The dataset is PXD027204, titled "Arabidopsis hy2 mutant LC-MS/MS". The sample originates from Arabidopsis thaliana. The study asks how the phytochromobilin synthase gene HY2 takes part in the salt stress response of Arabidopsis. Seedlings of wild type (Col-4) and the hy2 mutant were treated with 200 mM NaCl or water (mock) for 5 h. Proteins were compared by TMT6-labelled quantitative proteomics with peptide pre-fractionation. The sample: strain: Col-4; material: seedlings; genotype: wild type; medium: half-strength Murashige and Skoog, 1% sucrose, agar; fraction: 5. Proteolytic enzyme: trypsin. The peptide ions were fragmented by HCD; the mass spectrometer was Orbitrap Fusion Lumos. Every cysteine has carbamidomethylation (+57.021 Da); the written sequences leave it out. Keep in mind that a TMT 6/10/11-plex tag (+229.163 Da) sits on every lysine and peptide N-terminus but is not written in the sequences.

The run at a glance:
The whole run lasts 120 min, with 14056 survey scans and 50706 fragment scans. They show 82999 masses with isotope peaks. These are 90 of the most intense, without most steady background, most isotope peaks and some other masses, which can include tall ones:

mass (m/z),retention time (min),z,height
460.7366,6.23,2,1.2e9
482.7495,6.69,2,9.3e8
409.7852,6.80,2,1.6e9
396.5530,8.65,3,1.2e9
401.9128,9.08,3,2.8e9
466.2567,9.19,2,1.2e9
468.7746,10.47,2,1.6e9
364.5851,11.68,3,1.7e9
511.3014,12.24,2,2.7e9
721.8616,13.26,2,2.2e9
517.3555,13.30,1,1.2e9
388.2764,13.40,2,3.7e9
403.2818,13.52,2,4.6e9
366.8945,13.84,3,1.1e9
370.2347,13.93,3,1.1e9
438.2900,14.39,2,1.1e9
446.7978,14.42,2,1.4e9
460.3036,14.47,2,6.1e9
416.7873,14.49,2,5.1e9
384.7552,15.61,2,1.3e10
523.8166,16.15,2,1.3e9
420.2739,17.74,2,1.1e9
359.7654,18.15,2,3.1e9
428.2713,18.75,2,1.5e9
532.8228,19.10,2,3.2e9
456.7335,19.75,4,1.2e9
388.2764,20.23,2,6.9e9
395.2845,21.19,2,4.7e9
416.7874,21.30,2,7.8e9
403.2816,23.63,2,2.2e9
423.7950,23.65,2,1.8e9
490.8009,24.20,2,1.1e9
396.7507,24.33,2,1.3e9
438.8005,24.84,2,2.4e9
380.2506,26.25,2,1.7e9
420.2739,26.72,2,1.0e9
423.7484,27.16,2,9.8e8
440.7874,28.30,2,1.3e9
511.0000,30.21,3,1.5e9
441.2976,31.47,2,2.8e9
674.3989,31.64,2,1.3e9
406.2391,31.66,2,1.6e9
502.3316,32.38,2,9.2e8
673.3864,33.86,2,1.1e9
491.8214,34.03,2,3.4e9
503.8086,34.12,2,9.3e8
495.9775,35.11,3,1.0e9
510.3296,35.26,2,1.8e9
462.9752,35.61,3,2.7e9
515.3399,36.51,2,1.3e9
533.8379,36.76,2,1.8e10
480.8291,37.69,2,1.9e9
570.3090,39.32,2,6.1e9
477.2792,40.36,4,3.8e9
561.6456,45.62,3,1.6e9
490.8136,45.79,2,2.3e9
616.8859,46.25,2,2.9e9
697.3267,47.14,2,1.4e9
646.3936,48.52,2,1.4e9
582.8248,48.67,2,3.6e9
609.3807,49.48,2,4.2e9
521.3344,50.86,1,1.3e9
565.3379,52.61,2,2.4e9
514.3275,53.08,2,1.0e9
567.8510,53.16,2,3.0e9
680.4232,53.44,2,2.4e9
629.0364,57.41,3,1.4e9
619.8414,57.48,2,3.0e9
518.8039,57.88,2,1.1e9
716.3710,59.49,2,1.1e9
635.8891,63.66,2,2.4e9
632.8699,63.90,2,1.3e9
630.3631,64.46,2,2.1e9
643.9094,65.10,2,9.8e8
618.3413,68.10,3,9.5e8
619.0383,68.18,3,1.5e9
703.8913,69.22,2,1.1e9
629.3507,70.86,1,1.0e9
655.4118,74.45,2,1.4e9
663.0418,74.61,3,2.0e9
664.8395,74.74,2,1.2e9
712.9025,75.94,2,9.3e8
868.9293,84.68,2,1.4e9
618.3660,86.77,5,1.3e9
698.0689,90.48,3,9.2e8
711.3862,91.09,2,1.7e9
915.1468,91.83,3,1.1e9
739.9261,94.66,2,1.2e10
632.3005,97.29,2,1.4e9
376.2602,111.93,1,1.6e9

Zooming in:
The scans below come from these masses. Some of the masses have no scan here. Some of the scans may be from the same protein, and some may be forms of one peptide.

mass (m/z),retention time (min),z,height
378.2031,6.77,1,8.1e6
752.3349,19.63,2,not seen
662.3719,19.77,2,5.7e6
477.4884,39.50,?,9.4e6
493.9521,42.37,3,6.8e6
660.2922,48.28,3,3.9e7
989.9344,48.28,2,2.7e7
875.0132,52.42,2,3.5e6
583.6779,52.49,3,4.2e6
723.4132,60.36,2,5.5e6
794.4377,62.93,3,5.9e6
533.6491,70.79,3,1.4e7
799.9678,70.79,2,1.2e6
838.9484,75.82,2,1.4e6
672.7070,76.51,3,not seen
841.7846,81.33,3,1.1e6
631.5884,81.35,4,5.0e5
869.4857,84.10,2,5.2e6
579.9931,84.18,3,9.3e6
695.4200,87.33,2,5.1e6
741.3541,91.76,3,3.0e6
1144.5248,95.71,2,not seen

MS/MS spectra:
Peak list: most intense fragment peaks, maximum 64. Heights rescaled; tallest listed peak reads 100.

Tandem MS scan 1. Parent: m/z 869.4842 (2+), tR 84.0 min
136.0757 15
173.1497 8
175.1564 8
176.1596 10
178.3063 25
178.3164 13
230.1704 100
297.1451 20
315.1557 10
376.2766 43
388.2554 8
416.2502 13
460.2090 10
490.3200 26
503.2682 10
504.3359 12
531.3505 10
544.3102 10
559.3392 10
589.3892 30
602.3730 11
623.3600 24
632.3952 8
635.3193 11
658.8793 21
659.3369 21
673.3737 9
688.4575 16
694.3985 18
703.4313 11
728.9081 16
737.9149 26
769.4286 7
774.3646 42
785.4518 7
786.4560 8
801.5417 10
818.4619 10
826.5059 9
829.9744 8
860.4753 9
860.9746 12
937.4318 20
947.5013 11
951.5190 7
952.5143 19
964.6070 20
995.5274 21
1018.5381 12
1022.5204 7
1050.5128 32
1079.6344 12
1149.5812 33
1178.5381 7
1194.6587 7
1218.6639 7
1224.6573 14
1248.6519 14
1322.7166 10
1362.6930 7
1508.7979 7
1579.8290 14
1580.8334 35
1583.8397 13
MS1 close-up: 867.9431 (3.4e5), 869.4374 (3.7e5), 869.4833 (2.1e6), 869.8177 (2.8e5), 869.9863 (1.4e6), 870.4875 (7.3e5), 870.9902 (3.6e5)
Interpreted peaks:
- 376.2766: y1
- 490.3200: y2
- 589.3892: y3
- 688.4575: y4
- 801.5417: y5
- 964.6070: y6
- 1079.6344: y7
- 1194.6587: y8
- 1322.7166: y9
- 416.2502: b1
- 544.3102: b2
- 659.3369: b3
- 774.3646: b4
- 937.4318: b5
- 1050.5128: b6
- 1149.5812: b7
- 1248.6519: b8
- 1362.6930: b9
- 388.2554: a1
- 1022.5204: a6
- 860.4753: precursor-H2O²⁺
- 860.9746: precursor-NH3²⁺
- 136.0757: immonium Y
- 230.1704: tag ion
Suggested sequence: WQDDYLVVNK - 99%
Another precursor seems to contribute: LSEKEAEAASLAEDAQQK, charge 3, m/z 869.15; its peaks: y2 504.3359, y3 632.3952, y4 703.4313, y5 818.4619, y6 947.5013, y7 1018.5381, y9 1218.6639

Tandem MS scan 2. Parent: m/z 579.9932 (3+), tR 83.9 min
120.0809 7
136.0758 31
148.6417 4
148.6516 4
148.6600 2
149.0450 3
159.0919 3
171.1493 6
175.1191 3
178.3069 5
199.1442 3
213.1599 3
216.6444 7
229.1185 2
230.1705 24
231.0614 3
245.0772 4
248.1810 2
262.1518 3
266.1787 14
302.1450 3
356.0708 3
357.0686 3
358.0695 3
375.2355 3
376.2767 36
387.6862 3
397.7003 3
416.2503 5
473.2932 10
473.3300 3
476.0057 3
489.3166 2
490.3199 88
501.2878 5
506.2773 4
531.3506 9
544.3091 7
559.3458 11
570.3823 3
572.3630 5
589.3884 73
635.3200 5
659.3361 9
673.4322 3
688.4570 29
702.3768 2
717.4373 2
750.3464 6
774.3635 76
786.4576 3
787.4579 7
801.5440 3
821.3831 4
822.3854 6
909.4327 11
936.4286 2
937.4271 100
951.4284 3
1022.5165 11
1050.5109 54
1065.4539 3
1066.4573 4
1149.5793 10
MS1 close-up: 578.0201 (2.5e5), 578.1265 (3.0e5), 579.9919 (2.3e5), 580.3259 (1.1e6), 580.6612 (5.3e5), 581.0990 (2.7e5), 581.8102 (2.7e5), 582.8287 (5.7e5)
Same neutral mass as scan 1, at another charge and at about the same time. The peaks in common include scan 1's b5, b6, b7, y1, y2, y3, y4 and y5.
Interpreted peaks:
- 376.2767: y1
- 490.3199: y2
- 589.3884: y3
- 688.4570: y4
- 801.5440: y5
- 416.2503: b1
- 544.3091: b2
- 659.3361: b3
- 774.3635: b4
- 937.4271: b5
- 1050.5109: b6
- 1149.5793: b7
- 473.2932: y2-NH3
- 572.3630: y3-NH3
- 909.4327: a5
- 1022.5165: a6
- 171.1493: VV-CO internal
- 199.1442: VV internal
- 213.1599: LV internal
- 231.0614: DD internal
- 136.0758: immonium Y
- 159.0919: immonium W
- 230.1705: tag ion
Suggested sequence: WQDDYLVVNK - 99%

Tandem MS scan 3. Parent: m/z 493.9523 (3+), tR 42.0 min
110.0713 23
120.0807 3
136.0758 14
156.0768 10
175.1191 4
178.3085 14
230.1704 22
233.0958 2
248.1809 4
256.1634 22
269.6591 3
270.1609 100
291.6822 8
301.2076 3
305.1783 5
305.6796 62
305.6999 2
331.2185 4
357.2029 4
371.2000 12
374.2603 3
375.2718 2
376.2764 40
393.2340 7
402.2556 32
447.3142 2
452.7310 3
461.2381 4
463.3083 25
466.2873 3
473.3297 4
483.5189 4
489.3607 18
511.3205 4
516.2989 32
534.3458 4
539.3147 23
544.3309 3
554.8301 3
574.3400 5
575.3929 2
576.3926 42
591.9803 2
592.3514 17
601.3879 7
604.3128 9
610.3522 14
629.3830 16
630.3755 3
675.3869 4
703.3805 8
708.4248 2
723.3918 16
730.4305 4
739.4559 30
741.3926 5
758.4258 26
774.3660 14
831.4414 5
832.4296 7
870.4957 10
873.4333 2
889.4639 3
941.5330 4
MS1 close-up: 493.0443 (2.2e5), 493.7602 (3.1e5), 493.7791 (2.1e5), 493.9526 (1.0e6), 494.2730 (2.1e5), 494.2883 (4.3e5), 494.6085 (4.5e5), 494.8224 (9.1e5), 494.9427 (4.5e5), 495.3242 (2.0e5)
Interpreted peaks:
- 376.2764: y1
- 489.3607: y2
- 576.3926: y3
- 739.4559: y4
- 870.4957: y5
- 941.5330: y6
- 331.2185: b1
- 402.2556: b2
- 539.3147: b3
- 270.1609: b3²⁺
- 610.3522: b4
- 305.6796: b4²⁺
- 741.3926: b5
- 371.2000: b5²⁺
- 452.7310: b6²⁺
- 374.2603: a2
- 511.3205: a3
- 110.0713: immonium H
- 136.0758: immonium Y
- 230.1704: tag ion
Suggested sequence: TAHAMYSLK - 99%

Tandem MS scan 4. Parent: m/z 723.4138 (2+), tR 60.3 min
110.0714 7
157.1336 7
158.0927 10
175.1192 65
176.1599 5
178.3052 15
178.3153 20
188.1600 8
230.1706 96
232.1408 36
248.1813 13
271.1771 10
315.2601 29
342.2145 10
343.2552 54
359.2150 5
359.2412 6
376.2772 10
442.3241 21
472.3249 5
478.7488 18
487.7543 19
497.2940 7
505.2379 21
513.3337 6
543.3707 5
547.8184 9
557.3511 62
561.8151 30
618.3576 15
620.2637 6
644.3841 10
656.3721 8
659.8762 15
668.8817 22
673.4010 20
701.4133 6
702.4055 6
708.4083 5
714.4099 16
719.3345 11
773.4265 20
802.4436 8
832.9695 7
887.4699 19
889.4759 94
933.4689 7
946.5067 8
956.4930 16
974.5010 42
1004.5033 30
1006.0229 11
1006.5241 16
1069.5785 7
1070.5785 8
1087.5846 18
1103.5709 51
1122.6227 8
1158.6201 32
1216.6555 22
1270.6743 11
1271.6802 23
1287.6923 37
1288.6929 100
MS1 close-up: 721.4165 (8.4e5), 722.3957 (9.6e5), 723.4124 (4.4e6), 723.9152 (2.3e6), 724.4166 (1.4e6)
Interpreted peaks:
- 175.1192: y1
- 359.2412: y3
- 472.3249: y4
- 673.4010: y6
- 802.4436: y7
- 889.4759: y8
- 1004.5033: y9
- 1103.5709: y10
- 343.2552: b1
- 442.3241: b2
- 557.3511: b3
- 644.3841: b4
- 773.4265: b5
- 887.4699: b6
- 974.5010: b7
- 1087.5846: b8
- 1158.6201: b9
- 158.0927: y1-NH3
- 271.1771: y2-NH3
- 342.2145: y3-NH3
- 656.3721: y6-NH3
- 956.4930: b7-H2O
- 1069.5785: b8-H2O
- 315.2601: a1
- 946.5067: a7
- 714.4099: precursor-H2O²⁺
- 230.1706: tag ion
- 1070.5785: b8-H2O isotope
Suggested sequence: LVDSENSLAIR - 99%

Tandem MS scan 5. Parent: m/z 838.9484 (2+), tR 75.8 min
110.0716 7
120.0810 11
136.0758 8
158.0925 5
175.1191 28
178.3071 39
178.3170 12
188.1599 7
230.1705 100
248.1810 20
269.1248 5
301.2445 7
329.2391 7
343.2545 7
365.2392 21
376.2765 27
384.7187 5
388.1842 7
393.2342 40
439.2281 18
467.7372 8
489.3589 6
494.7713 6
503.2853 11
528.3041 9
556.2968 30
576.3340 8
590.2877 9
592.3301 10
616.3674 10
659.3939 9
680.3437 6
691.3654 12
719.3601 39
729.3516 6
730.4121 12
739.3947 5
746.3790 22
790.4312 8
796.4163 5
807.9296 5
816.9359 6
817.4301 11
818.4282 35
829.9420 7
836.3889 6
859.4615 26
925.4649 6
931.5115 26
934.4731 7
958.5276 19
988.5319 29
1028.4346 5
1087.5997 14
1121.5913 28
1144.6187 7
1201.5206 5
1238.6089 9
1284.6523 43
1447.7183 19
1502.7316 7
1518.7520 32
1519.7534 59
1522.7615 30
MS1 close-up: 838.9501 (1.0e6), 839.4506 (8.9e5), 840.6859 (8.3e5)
Interpreted peaks:
- 175.1191: y1
- 590.2877: y5
- 746.3790: y7
- 859.4615: y8
- 958.5276: y9
- 1121.5913: y10
- 1284.6523: y11
- 393.2342: b1
- 556.2968: b2
- 719.3601: b3
- 818.4282: b4
- 931.5115: b5
- 988.5319: b6
- 1087.5997: b7
- 1144.6187: b8
- 158.0925: y1-NH3
- 388.1842: y3-NH3
- 729.3516: y7-NH3
- 365.2392: a1
- 528.3041: a2
- 691.3654: a3
- 790.4312: a4
- 829.9420: precursor-H2O²⁺
- 136.0758: immonium Y
- 230.1705: tag ion
Suggested sequence: YYYVLGVGQTER - 99%

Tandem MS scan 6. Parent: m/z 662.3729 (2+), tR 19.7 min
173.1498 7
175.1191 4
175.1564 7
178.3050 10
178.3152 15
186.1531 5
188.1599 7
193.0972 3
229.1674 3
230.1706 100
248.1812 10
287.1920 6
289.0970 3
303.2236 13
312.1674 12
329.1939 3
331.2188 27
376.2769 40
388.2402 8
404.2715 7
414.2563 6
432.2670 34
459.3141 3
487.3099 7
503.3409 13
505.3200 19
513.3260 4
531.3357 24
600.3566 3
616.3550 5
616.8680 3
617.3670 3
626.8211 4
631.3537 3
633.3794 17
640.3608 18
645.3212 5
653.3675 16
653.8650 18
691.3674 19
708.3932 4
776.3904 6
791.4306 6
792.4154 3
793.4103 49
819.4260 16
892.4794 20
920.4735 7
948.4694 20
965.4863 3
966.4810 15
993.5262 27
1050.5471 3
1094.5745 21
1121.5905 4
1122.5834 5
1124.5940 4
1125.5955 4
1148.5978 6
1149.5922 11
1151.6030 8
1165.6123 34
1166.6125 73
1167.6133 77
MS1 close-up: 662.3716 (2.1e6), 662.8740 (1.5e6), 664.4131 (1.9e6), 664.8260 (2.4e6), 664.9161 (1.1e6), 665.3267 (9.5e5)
Interpreted peaks:
- 376.2769: y1
- 505.3200: y2
- 633.3794: y3
- 793.4103: y4
- 892.4794: y5
- 993.5262: y6
- 331.2188: b1
- 432.2670: b2
- 531.3357: b3
- 691.3674: b4
- 819.4260: b5
- 948.4694: b6
- 487.3099: y2-H2O
- 616.3550: y3-NH3
- 776.3904: y4-NH3
- 414.2563: b2-H2O
- 513.3260: b3-H2O
- 303.2236: a1
- 404.2715: a2
- 503.3409: a3
- 791.4306: a5
- 920.4735: a6
- 653.3675: precursor-H2O²⁺
- 653.8650: precursor-NH3²⁺
- 289.0970: CQ internal
- 230.1706: tag ion
Suggested sequence: TTVCQEK - 99%

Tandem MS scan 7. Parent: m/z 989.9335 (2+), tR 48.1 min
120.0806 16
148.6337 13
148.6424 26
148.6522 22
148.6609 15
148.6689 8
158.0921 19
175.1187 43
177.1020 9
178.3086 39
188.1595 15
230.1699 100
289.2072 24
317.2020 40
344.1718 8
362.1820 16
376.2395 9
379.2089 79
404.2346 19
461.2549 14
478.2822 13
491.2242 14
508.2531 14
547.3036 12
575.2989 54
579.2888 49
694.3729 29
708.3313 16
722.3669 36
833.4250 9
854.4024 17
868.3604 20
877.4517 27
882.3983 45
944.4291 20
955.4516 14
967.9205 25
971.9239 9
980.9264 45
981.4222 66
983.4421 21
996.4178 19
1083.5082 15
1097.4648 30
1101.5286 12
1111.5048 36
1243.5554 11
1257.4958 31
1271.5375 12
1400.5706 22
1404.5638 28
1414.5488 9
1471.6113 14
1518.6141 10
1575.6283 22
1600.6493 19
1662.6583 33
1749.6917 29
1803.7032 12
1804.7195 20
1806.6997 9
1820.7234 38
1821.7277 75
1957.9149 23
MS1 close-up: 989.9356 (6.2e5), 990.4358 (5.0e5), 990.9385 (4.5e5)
Interpreted peaks:
- 175.1187: y1
- 379.2089: y3
- 508.2531: y4
- 579.2888: y5
- 708.3313: y6
- 868.3604: y7
- 996.4178: y8
- 1097.4648: y9
- 1257.4958: y10
- 1404.5638: y11
- 1518.6141: y12
- 1575.6283: y13
- 1662.6583: y14
- 317.2020: b1
- 404.2346: b2
- 461.2549: b3
- 575.2989: b4
- 722.3669: b5
- 882.3983: b6
- 983.4421: b7
- 1111.5048: b8
- 1271.5375: b9
- 1400.5706: b10
- 1471.6113: b11
- 1600.6493: b12
- 158.0921: y1-NH3
- 362.1820: y3-NH3
- 491.2242: y4-NH3
- 289.2072: a1
- 376.2395: a2
- 547.3036: a4
- 694.3729: a5
- 854.4024: a6
- 955.4516: a7
- 1083.5082: a8
- 980.9264: precursor-H2O²⁺
- 981.4222: precursor-NH3²⁺
- 120.0806: immonium F
- 230.1699: tag ion
Suggested sequence: SSGNFCTQCEAEGFR - 99%

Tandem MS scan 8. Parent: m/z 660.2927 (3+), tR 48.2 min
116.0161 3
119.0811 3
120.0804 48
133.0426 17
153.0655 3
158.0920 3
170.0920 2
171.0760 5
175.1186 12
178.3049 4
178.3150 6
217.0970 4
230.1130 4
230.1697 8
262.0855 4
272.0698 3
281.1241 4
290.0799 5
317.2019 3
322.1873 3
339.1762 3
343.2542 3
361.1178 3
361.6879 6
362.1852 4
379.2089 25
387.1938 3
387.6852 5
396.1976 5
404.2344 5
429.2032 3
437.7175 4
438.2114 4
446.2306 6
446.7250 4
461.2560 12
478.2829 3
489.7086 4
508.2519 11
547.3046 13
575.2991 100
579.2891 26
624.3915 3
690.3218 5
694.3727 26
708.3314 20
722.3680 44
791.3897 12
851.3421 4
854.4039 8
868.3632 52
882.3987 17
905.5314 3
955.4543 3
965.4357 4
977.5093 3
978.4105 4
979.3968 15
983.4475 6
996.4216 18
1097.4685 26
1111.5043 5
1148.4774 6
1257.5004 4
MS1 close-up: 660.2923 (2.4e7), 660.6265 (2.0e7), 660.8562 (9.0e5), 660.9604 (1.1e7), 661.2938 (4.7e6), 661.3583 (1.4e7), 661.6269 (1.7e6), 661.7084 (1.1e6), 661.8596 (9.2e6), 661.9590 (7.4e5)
The same neutral mass as scan 7, in a different charge state and at about the same time. Shared peaks include scan 7's y3, y4, y5, y6, y7, y8, y9 and y10.
Interpreted peaks:
- 175.1186: y1
- 322.1873: y2
- 379.2089: y3
- 508.2519: y4
- 579.2891: y5
- 708.3314: y6
- 868.3632: y7
- 996.4216: y8
- 1097.4685: y9
- 1257.5004: y10
- 317.2019: b1
- 404.2344: b2
- 461.2560: b3
- 575.2991: b4
- 722.3680: b5
- 882.3987: b6
- 983.4475: b7
- 1111.5043: b8
- 158.0920: y1-NH3
- 362.1852: y3-NH3
- 690.3218: y6-H2O
- 851.3421: y7-NH3
- 978.4105: y8-H2O
- 979.3968: y8-NH3
- 489.7086: y8-H2O²⁺
- 965.4357: b7-H2O
- 547.3046: a4
- 694.3727: a5
- 854.4039: a6
- 955.4543: a7
- 230.1130: TQ internal
- 262.0855: CT internal
- 272.0698: CE-H2O internal
- 290.0799: CE internal
- 361.1178: CEA internal
- 120.0804: immonium F
- 133.0426: immonium C(cam)
- 230.1697: tag ion
Suggested sequence: SSGNFCTQCEAEGFR - 99%

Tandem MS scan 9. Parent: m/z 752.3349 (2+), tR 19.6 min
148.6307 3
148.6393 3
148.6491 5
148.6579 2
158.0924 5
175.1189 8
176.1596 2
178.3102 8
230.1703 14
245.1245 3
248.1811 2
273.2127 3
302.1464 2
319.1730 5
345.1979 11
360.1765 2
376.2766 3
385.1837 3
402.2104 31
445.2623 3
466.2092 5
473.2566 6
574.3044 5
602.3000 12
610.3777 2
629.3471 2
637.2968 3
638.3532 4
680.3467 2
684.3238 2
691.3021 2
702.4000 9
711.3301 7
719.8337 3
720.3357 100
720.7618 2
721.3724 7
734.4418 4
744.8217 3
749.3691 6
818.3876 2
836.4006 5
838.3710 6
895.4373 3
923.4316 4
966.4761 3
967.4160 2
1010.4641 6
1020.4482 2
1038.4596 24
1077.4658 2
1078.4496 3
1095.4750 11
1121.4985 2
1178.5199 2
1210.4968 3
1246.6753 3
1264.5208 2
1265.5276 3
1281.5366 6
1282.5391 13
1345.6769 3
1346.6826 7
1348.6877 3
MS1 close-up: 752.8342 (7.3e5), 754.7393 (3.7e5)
Interpreted peaks:
- 175.1189: y1
- 319.1730: y3
- 466.2092: y4
- 345.1979: b1
- 473.2566: b2
- 602.3000: b3
- 749.3691: b4
- 836.4006: b5
- 923.4316: b6
- 1038.4596: b7
- 158.0924: y1-NH3
- 245.1245: y2-NH3
- 302.1464: y3-NH3
- 402.2104: y4-CH4SO
- 691.3021: y7-CH4SO
- 838.3710: y8-CH4SO
- 967.4160: y9-CH4SO
- 1095.4750: y10-CH4SO
- 818.3876: b5-H2O
- 1020.4482: b7-H2O
- 1121.4985: b8-CH4SO
- 1178.5199: b9-CH4SO
- 445.2623: a2
- 574.3044: a3
- 721.3724: a4
- 895.4373: a6
- 1010.4641: a7
- 720.3357: precursor-CH4SO²⁺
- 230.1703: tag ion
Suggested sequence: DQEFSSDM[Oxidation]GSR - 99%

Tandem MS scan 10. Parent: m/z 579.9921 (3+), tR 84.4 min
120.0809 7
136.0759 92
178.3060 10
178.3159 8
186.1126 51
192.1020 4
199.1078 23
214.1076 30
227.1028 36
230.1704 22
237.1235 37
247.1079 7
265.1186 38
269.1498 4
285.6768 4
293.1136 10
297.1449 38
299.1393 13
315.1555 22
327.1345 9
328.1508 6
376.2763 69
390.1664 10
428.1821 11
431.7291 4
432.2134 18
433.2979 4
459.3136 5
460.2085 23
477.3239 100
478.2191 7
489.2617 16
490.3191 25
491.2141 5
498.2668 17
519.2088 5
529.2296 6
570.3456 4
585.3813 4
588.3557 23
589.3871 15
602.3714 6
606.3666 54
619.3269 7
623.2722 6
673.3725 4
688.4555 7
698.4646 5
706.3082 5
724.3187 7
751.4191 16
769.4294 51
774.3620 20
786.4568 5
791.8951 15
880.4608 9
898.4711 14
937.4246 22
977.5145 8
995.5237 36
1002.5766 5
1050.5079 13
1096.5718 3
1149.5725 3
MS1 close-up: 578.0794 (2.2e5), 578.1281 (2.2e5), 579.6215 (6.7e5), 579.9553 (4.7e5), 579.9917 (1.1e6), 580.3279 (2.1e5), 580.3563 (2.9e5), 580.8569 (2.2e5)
Same neutral mass as scan 1, in a different charge state and at about the same time. Recurring here: scan 1's b4, b5, b6, b7, y1, y2, y3 and y4.
Interpreted peaks:
- 376.2763: y1
- 490.3191: y2
- 589.3871: y3
- 688.4555: y4
- 774.3620: b4
- 937.4246: b5
- 1050.5079: b6
- 1149.5725: b7
- 136.0759: immonium Y
- 230.1704: tag ion
Suggested sequence: WQDDYLVVNK - 99%

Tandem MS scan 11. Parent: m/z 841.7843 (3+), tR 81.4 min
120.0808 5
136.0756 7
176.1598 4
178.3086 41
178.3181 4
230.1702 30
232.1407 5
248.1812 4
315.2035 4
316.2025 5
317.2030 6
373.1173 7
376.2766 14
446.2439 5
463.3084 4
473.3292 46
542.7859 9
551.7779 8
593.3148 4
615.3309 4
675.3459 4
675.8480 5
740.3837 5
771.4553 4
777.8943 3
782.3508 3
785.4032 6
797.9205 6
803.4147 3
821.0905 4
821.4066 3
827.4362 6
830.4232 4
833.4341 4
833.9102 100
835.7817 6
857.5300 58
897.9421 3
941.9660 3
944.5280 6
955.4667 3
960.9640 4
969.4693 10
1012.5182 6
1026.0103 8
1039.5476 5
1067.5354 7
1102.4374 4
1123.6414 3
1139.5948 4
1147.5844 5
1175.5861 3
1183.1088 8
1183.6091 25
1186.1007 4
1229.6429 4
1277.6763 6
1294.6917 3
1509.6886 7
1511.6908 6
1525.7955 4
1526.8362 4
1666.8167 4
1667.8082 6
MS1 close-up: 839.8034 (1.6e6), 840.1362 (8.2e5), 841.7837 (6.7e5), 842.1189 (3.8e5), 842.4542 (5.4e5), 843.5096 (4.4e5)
Interpreted peaks:
- 376.2766: y1
- 473.3292: y2
- 857.5300: y6
- 1229.6429: y9
- 615.3309: y9²⁺
- 1039.5476: y16²⁺
- 317.2030: b1
- 446.2439: b2
- 593.3148: b3
- 740.3837: b4
- 542.7859: b7²⁺
- 1294.6917: b9
- 1666.8167: b12
- 833.9102: b12²⁺
- 969.4693: b15²⁺
- 1026.0103: b16²⁺
- 1067.5354: b7-NH3
- 1277.6763: b9-NH3
- 960.9640: b15-NH3²⁺
- 835.7817: precursor-H2O³⁺
- 373.1173: PCD internal
- 120.0808: immonium F
- 230.1702: tag ion
- 1667.8082: b12 isotope
Suggested sequence: SEFFSTRPLPCDPSSLPK - 99%

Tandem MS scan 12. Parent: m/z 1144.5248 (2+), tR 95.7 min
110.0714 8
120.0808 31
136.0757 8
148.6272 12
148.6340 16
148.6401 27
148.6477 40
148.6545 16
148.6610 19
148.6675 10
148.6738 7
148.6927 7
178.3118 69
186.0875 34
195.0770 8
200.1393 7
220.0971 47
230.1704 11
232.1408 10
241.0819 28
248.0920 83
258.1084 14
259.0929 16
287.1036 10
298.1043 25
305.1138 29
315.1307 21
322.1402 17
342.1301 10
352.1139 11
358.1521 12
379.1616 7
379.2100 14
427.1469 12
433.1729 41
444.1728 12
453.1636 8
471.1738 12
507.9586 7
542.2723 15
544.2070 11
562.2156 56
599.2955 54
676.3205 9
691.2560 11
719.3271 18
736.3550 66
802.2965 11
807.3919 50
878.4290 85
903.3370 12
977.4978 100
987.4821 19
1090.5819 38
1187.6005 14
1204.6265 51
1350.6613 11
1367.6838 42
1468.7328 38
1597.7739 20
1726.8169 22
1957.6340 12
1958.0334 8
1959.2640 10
Interpreted peaks: no assignments
Suggested sequence: none found

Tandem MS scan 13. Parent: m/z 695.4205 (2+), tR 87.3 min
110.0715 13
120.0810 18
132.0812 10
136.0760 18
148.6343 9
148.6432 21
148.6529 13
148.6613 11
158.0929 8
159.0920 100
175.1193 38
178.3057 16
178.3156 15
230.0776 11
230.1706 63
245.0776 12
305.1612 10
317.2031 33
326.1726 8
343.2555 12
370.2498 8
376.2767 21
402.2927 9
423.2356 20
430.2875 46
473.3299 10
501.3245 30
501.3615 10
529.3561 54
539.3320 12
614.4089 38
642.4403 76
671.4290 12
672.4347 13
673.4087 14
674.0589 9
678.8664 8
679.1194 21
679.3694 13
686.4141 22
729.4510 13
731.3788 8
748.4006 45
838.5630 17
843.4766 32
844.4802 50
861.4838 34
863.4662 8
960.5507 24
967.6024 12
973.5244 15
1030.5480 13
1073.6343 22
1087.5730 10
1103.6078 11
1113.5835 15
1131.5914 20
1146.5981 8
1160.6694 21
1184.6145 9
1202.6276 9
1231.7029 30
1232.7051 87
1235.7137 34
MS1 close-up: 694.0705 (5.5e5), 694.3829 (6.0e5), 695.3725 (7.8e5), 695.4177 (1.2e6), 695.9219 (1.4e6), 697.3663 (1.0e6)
Interpreted peaks:
- 175.1193: y1
- 423.2356: y3
- 748.4006: y6
- 861.4838: y7
- 960.5507: y8
- 1073.6343: y9
- 317.2031: b1
- 430.2875: b2
- 529.3561: b3
- 642.4403: b4
- 838.5630: b6
- 967.6024: b7
- 158.0929: y1-NH3
- 305.1612: y2-NH3
- 731.3788: y6-NH3
- 843.4766: y7-H2O
- 402.2927: a2
- 501.3615: a3
- 686.4141: precursor-H2O²⁺
- 326.1726: PVE internal
- 120.0810: immonium F
- 230.1706: tag ion
Suggested sequence: SLVLPVETFR - 99%

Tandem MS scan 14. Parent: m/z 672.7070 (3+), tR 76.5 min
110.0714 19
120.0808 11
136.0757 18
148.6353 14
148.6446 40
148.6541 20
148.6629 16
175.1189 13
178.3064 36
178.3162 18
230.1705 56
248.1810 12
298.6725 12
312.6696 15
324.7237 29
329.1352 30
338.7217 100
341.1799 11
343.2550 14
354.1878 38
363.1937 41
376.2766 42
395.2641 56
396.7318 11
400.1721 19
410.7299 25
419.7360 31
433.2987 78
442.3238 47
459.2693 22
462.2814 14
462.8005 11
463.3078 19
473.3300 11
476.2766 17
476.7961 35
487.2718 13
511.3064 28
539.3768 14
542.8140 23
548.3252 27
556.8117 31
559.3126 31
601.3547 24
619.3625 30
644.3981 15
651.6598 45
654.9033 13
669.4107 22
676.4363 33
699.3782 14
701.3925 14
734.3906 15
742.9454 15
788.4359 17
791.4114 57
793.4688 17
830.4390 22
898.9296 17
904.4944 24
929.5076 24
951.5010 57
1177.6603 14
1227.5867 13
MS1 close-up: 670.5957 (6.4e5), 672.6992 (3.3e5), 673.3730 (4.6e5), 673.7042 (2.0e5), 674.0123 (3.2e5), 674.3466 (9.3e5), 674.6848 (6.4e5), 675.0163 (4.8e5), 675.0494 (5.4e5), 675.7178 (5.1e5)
Interpreted peaks:
- 376.2766: y1
- 433.2987: y2
- 343.2550: b1
- 442.3238: b2
- 539.3768: b3
- 676.4363: b4
- 338.7217: b4²⁺
- 395.2641: b5²⁺
- 476.7961: b6²⁺
- 556.8117: b7²⁺
- 699.3782: b10²⁺
- 601.3547: y4-NH3
- 110.0714: immonium H
- 136.0757: immonium Y
- 230.1705: tag ion
Suggested sequence: LVPHLYCIGDANGK isolated at M+1 - 85%

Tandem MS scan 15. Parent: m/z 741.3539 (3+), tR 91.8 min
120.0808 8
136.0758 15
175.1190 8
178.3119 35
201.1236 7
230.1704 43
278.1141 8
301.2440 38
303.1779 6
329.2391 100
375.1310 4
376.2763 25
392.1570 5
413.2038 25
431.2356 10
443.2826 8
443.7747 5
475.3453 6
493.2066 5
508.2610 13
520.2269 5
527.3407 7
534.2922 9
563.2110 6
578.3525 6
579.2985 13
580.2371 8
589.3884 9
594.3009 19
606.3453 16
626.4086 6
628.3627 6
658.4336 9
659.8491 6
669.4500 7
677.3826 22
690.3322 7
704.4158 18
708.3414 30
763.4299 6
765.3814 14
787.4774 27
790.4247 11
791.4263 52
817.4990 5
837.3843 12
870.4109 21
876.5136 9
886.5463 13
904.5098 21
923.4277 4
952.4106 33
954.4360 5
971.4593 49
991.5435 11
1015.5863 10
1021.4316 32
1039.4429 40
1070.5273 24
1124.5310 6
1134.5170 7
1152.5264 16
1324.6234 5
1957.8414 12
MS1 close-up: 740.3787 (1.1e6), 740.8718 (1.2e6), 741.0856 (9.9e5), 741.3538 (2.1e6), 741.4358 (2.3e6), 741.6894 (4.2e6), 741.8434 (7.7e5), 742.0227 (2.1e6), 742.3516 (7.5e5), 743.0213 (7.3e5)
Interpreted peaks:
- 175.1190: y1
- 303.1779: y2
- 431.2356: y3
- 594.3009: y4
- 870.4109: y6
- 971.4593: y7
- 1070.5273: y8
- 508.2610: b2
- 579.2985: b3
- 708.3414: b4
- 837.3843: b5
- 952.4106: b6
- 1039.4429: b7
- 1152.5264: b8
- 954.4360: y7-NH3
- 690.3322: b4-H2O
- 1021.4316: b7-H2O
- 1134.5170: b8-H2O
- 1124.5310: a8
- 120.0808: immonium F
- 136.0758: immonium Y
- 230.1704: tag ion
Suggested sequence: YDAEEDSLVTEFYQQR - 99%

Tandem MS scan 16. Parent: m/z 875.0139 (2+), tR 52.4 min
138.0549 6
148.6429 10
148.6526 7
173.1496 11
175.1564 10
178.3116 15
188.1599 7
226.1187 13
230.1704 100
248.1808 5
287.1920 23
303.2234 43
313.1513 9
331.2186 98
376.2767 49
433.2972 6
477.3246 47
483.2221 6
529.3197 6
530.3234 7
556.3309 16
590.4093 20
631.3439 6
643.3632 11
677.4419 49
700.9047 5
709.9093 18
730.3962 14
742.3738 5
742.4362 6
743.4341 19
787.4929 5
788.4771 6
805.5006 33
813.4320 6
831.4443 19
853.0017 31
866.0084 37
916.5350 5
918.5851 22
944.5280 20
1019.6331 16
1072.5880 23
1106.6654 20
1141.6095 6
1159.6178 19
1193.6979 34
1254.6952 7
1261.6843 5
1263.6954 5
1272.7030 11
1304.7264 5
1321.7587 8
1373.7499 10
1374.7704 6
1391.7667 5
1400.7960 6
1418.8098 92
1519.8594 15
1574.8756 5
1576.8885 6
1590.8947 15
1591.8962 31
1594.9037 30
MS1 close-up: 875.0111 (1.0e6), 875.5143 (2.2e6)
Interpreted peaks:
- 376.2767: y1
- 477.3246: y2
- 590.4093: y3
- 677.4419: y4
- 805.5006: y5
- 918.5851: y6
- 1019.6331: y7
- 1106.6654: y8
- 1193.6979: y9
- 1321.7587: y10
- 1418.8098: y11
- 709.9093: y11²⁺
- 331.2186: b1
- 556.3309: b3
- 643.3632: b4
- 730.3962: b5
- 831.4443: b6
- 944.5280: b7
- 1072.5880: b8
- 1159.6178: b9
- 1272.7030: b10
- 1373.7499: b11
- 787.4929: y5-H2O
- 788.4771: y5-NH3
- 1304.7264: y10-NH3
- 1400.7960: y11-H2O
- 700.9047: y11-H2O²⁺
- 813.4320: b6-H2O
- 1141.6095: b9-H2O
- 1254.6952: b10-H2O
- 303.2234: a1
- 916.5350: a7
- 866.0084: precursor-H2O²⁺
- 226.1187: PQ internal
- 313.1513: PQS internal
- 230.1704: tag ion
Suggested sequence: TPQSSTLQSITK - 99%

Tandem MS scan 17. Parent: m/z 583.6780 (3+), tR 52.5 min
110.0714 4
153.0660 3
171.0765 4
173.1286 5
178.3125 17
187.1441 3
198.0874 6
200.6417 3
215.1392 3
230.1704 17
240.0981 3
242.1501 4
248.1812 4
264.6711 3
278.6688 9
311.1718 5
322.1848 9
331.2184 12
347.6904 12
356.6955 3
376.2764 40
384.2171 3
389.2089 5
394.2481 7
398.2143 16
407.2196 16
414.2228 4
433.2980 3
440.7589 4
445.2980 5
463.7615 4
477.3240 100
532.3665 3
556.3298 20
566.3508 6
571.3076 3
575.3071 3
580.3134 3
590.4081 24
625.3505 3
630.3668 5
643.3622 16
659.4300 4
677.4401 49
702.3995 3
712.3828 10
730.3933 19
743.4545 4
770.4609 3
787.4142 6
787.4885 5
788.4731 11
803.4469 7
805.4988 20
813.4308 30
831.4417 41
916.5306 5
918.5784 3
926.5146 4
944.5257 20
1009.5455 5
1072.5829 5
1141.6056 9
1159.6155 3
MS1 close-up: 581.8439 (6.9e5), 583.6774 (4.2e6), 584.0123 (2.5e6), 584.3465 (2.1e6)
Same neutral mass as scan 16, in a different charge state and at about the same time. The peaks in common include that scan's b8, b9, y1, y2, y3, y4, y5 and y6.
Interpreted peaks:
- 376.2764: y1
- 477.3240: y2
- 590.4081: y3
- 677.4401: y4
- 805.4988: y5
- 918.5784: y6
- 331.2184: b1
- 556.3298: b3
- 643.3622: b4
- 730.3933: b5
- 831.4417: b6
- 944.5257: b7
- 1072.5829: b8
- 1159.6155: b9
- 659.4300: y4-H2O
- 787.4885: y5-H2O
- 788.4731: y5-NH3
- 394.2481: y5-H2O²⁺
- 625.3505: b4-H2O
- 712.3828: b5-H2O
- 813.4308: b6-H2O
- 926.5146: b7-H2O
- 1141.6056: b9-H2O
- 702.3995: a5
- 803.4469: a6
- 916.5306: a7
- 187.1441: TL-CO internal
- 215.1392: TL internal
- 242.1501: LQ internal
- 230.1704: tag ion
Suggested sequence: TPQSSTLQSITK - 99%

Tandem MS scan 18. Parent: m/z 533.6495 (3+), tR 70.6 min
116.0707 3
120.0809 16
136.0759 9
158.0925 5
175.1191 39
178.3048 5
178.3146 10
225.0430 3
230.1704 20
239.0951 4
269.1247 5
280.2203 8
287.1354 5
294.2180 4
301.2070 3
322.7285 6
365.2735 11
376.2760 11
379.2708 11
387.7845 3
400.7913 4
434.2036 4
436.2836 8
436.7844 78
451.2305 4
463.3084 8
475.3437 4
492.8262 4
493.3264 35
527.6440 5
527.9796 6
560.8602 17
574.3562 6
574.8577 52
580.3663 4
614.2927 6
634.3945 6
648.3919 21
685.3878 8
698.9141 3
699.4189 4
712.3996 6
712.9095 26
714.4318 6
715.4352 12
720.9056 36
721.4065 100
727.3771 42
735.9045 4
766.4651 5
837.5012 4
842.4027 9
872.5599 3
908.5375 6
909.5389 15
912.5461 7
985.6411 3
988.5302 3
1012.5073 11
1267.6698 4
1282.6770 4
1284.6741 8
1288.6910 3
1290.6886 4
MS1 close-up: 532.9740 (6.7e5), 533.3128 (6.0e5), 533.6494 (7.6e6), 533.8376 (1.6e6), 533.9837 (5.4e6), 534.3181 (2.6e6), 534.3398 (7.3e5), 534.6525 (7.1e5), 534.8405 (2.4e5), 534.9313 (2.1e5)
Interpreted peaks:
- 175.1191: y1
- 451.2305: y3
- 614.2927: y4
- 727.3771: y5
- 842.4027: y6
- 1012.5073: y8
- 294.2180: b1²⁺
- 322.7285: b2²⁺
- 379.2708: b3²⁺
- 872.5599: b4
- 436.7844: b4²⁺
- 985.6411: b5
- 493.3264: b5²⁺
- 574.8577: b6²⁺
- 648.3919: b7²⁺
- 712.9095: b8²⁺
- 158.0925: y1-NH3
- 287.1354: y2-NH3
- 434.2036: y3-NH3
- 527.6440: precursor-H2O³⁺
- 120.0809: immonium F
- 136.0759: immonium Y
- 230.1704: tag ion
- 527.9796: precursor-H2O³⁺ isotope
Suggested sequence: KGIDLYFER - 99%

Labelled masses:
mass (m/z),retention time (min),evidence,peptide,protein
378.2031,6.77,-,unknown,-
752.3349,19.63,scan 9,DQEFSSDM[Oxidation]GSR,MPA1
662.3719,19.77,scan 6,TTVCQEK,WRKY1
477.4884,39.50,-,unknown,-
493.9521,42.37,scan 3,TAHAMYSLK,MPA1
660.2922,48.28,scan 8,SSGNFCTQCEAEGFR,MPA1
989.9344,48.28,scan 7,SSGNFCTQCEAEGFR,MPA1
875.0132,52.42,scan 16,TPQSSTLQSITK,WRKY1
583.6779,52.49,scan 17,TPQSSTLQSITK,WRKY1
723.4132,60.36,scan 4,LVDSENSLAIR,TPLATE
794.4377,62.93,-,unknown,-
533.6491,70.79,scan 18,KGIDLYFER,MPA1
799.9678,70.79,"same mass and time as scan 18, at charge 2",KGIDLYFER,MPA1
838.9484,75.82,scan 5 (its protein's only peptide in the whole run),YYYVLGVGQTER,PAP10 (rests on one peptide)
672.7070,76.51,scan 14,LVPHLYCIGDANGK isolated at M+1,LPD2
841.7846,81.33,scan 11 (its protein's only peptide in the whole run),SEFFSTRPLPCDPSSLPK,hypothetical protein (A0A384L6A6) (rests on one peptide)
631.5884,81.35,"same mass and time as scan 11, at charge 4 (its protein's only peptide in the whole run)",SEFFSTRPLPCDPSSLPK,hypothetical protein (A0A384L6A6) (rests on one peptide)
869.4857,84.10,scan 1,WQDDYLVVNK,MPA1
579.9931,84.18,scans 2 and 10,WQDDYLVVNK,MPA1
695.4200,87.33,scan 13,SLVLPVETFR,TPLATE
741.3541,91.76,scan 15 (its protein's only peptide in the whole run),YDAEEDSLVTEFYQQR,2-(3-amino-3-carboxypropyl)histidine synthase subunit 2 (A0A178VG74) (rests on one peptide)
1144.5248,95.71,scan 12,unknown,-

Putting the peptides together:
- Scans 1, 2, 3, 7, 8, 9, 10 and 18: 5 peptides of Puromycin-sensitive aminopeptidase (MPA1, Q8H0S9). These scans cover residues 116-130, 227-235, 331-341, 406-414 and 752-761 of its 883 residues.
- Scans 4 and 13: 2 peptides of Protein TPLATE (TPLATE, F4J8D3). These scans cover residues 208-218 and 240-249 of its 1176 residues.
- Scans 6, 16 and 17: 2 peptides of WRKY transcription factor 1 (WRKY1, Q9SI37). These scans cover residues 391-402 and 462-468 of its 487 residues.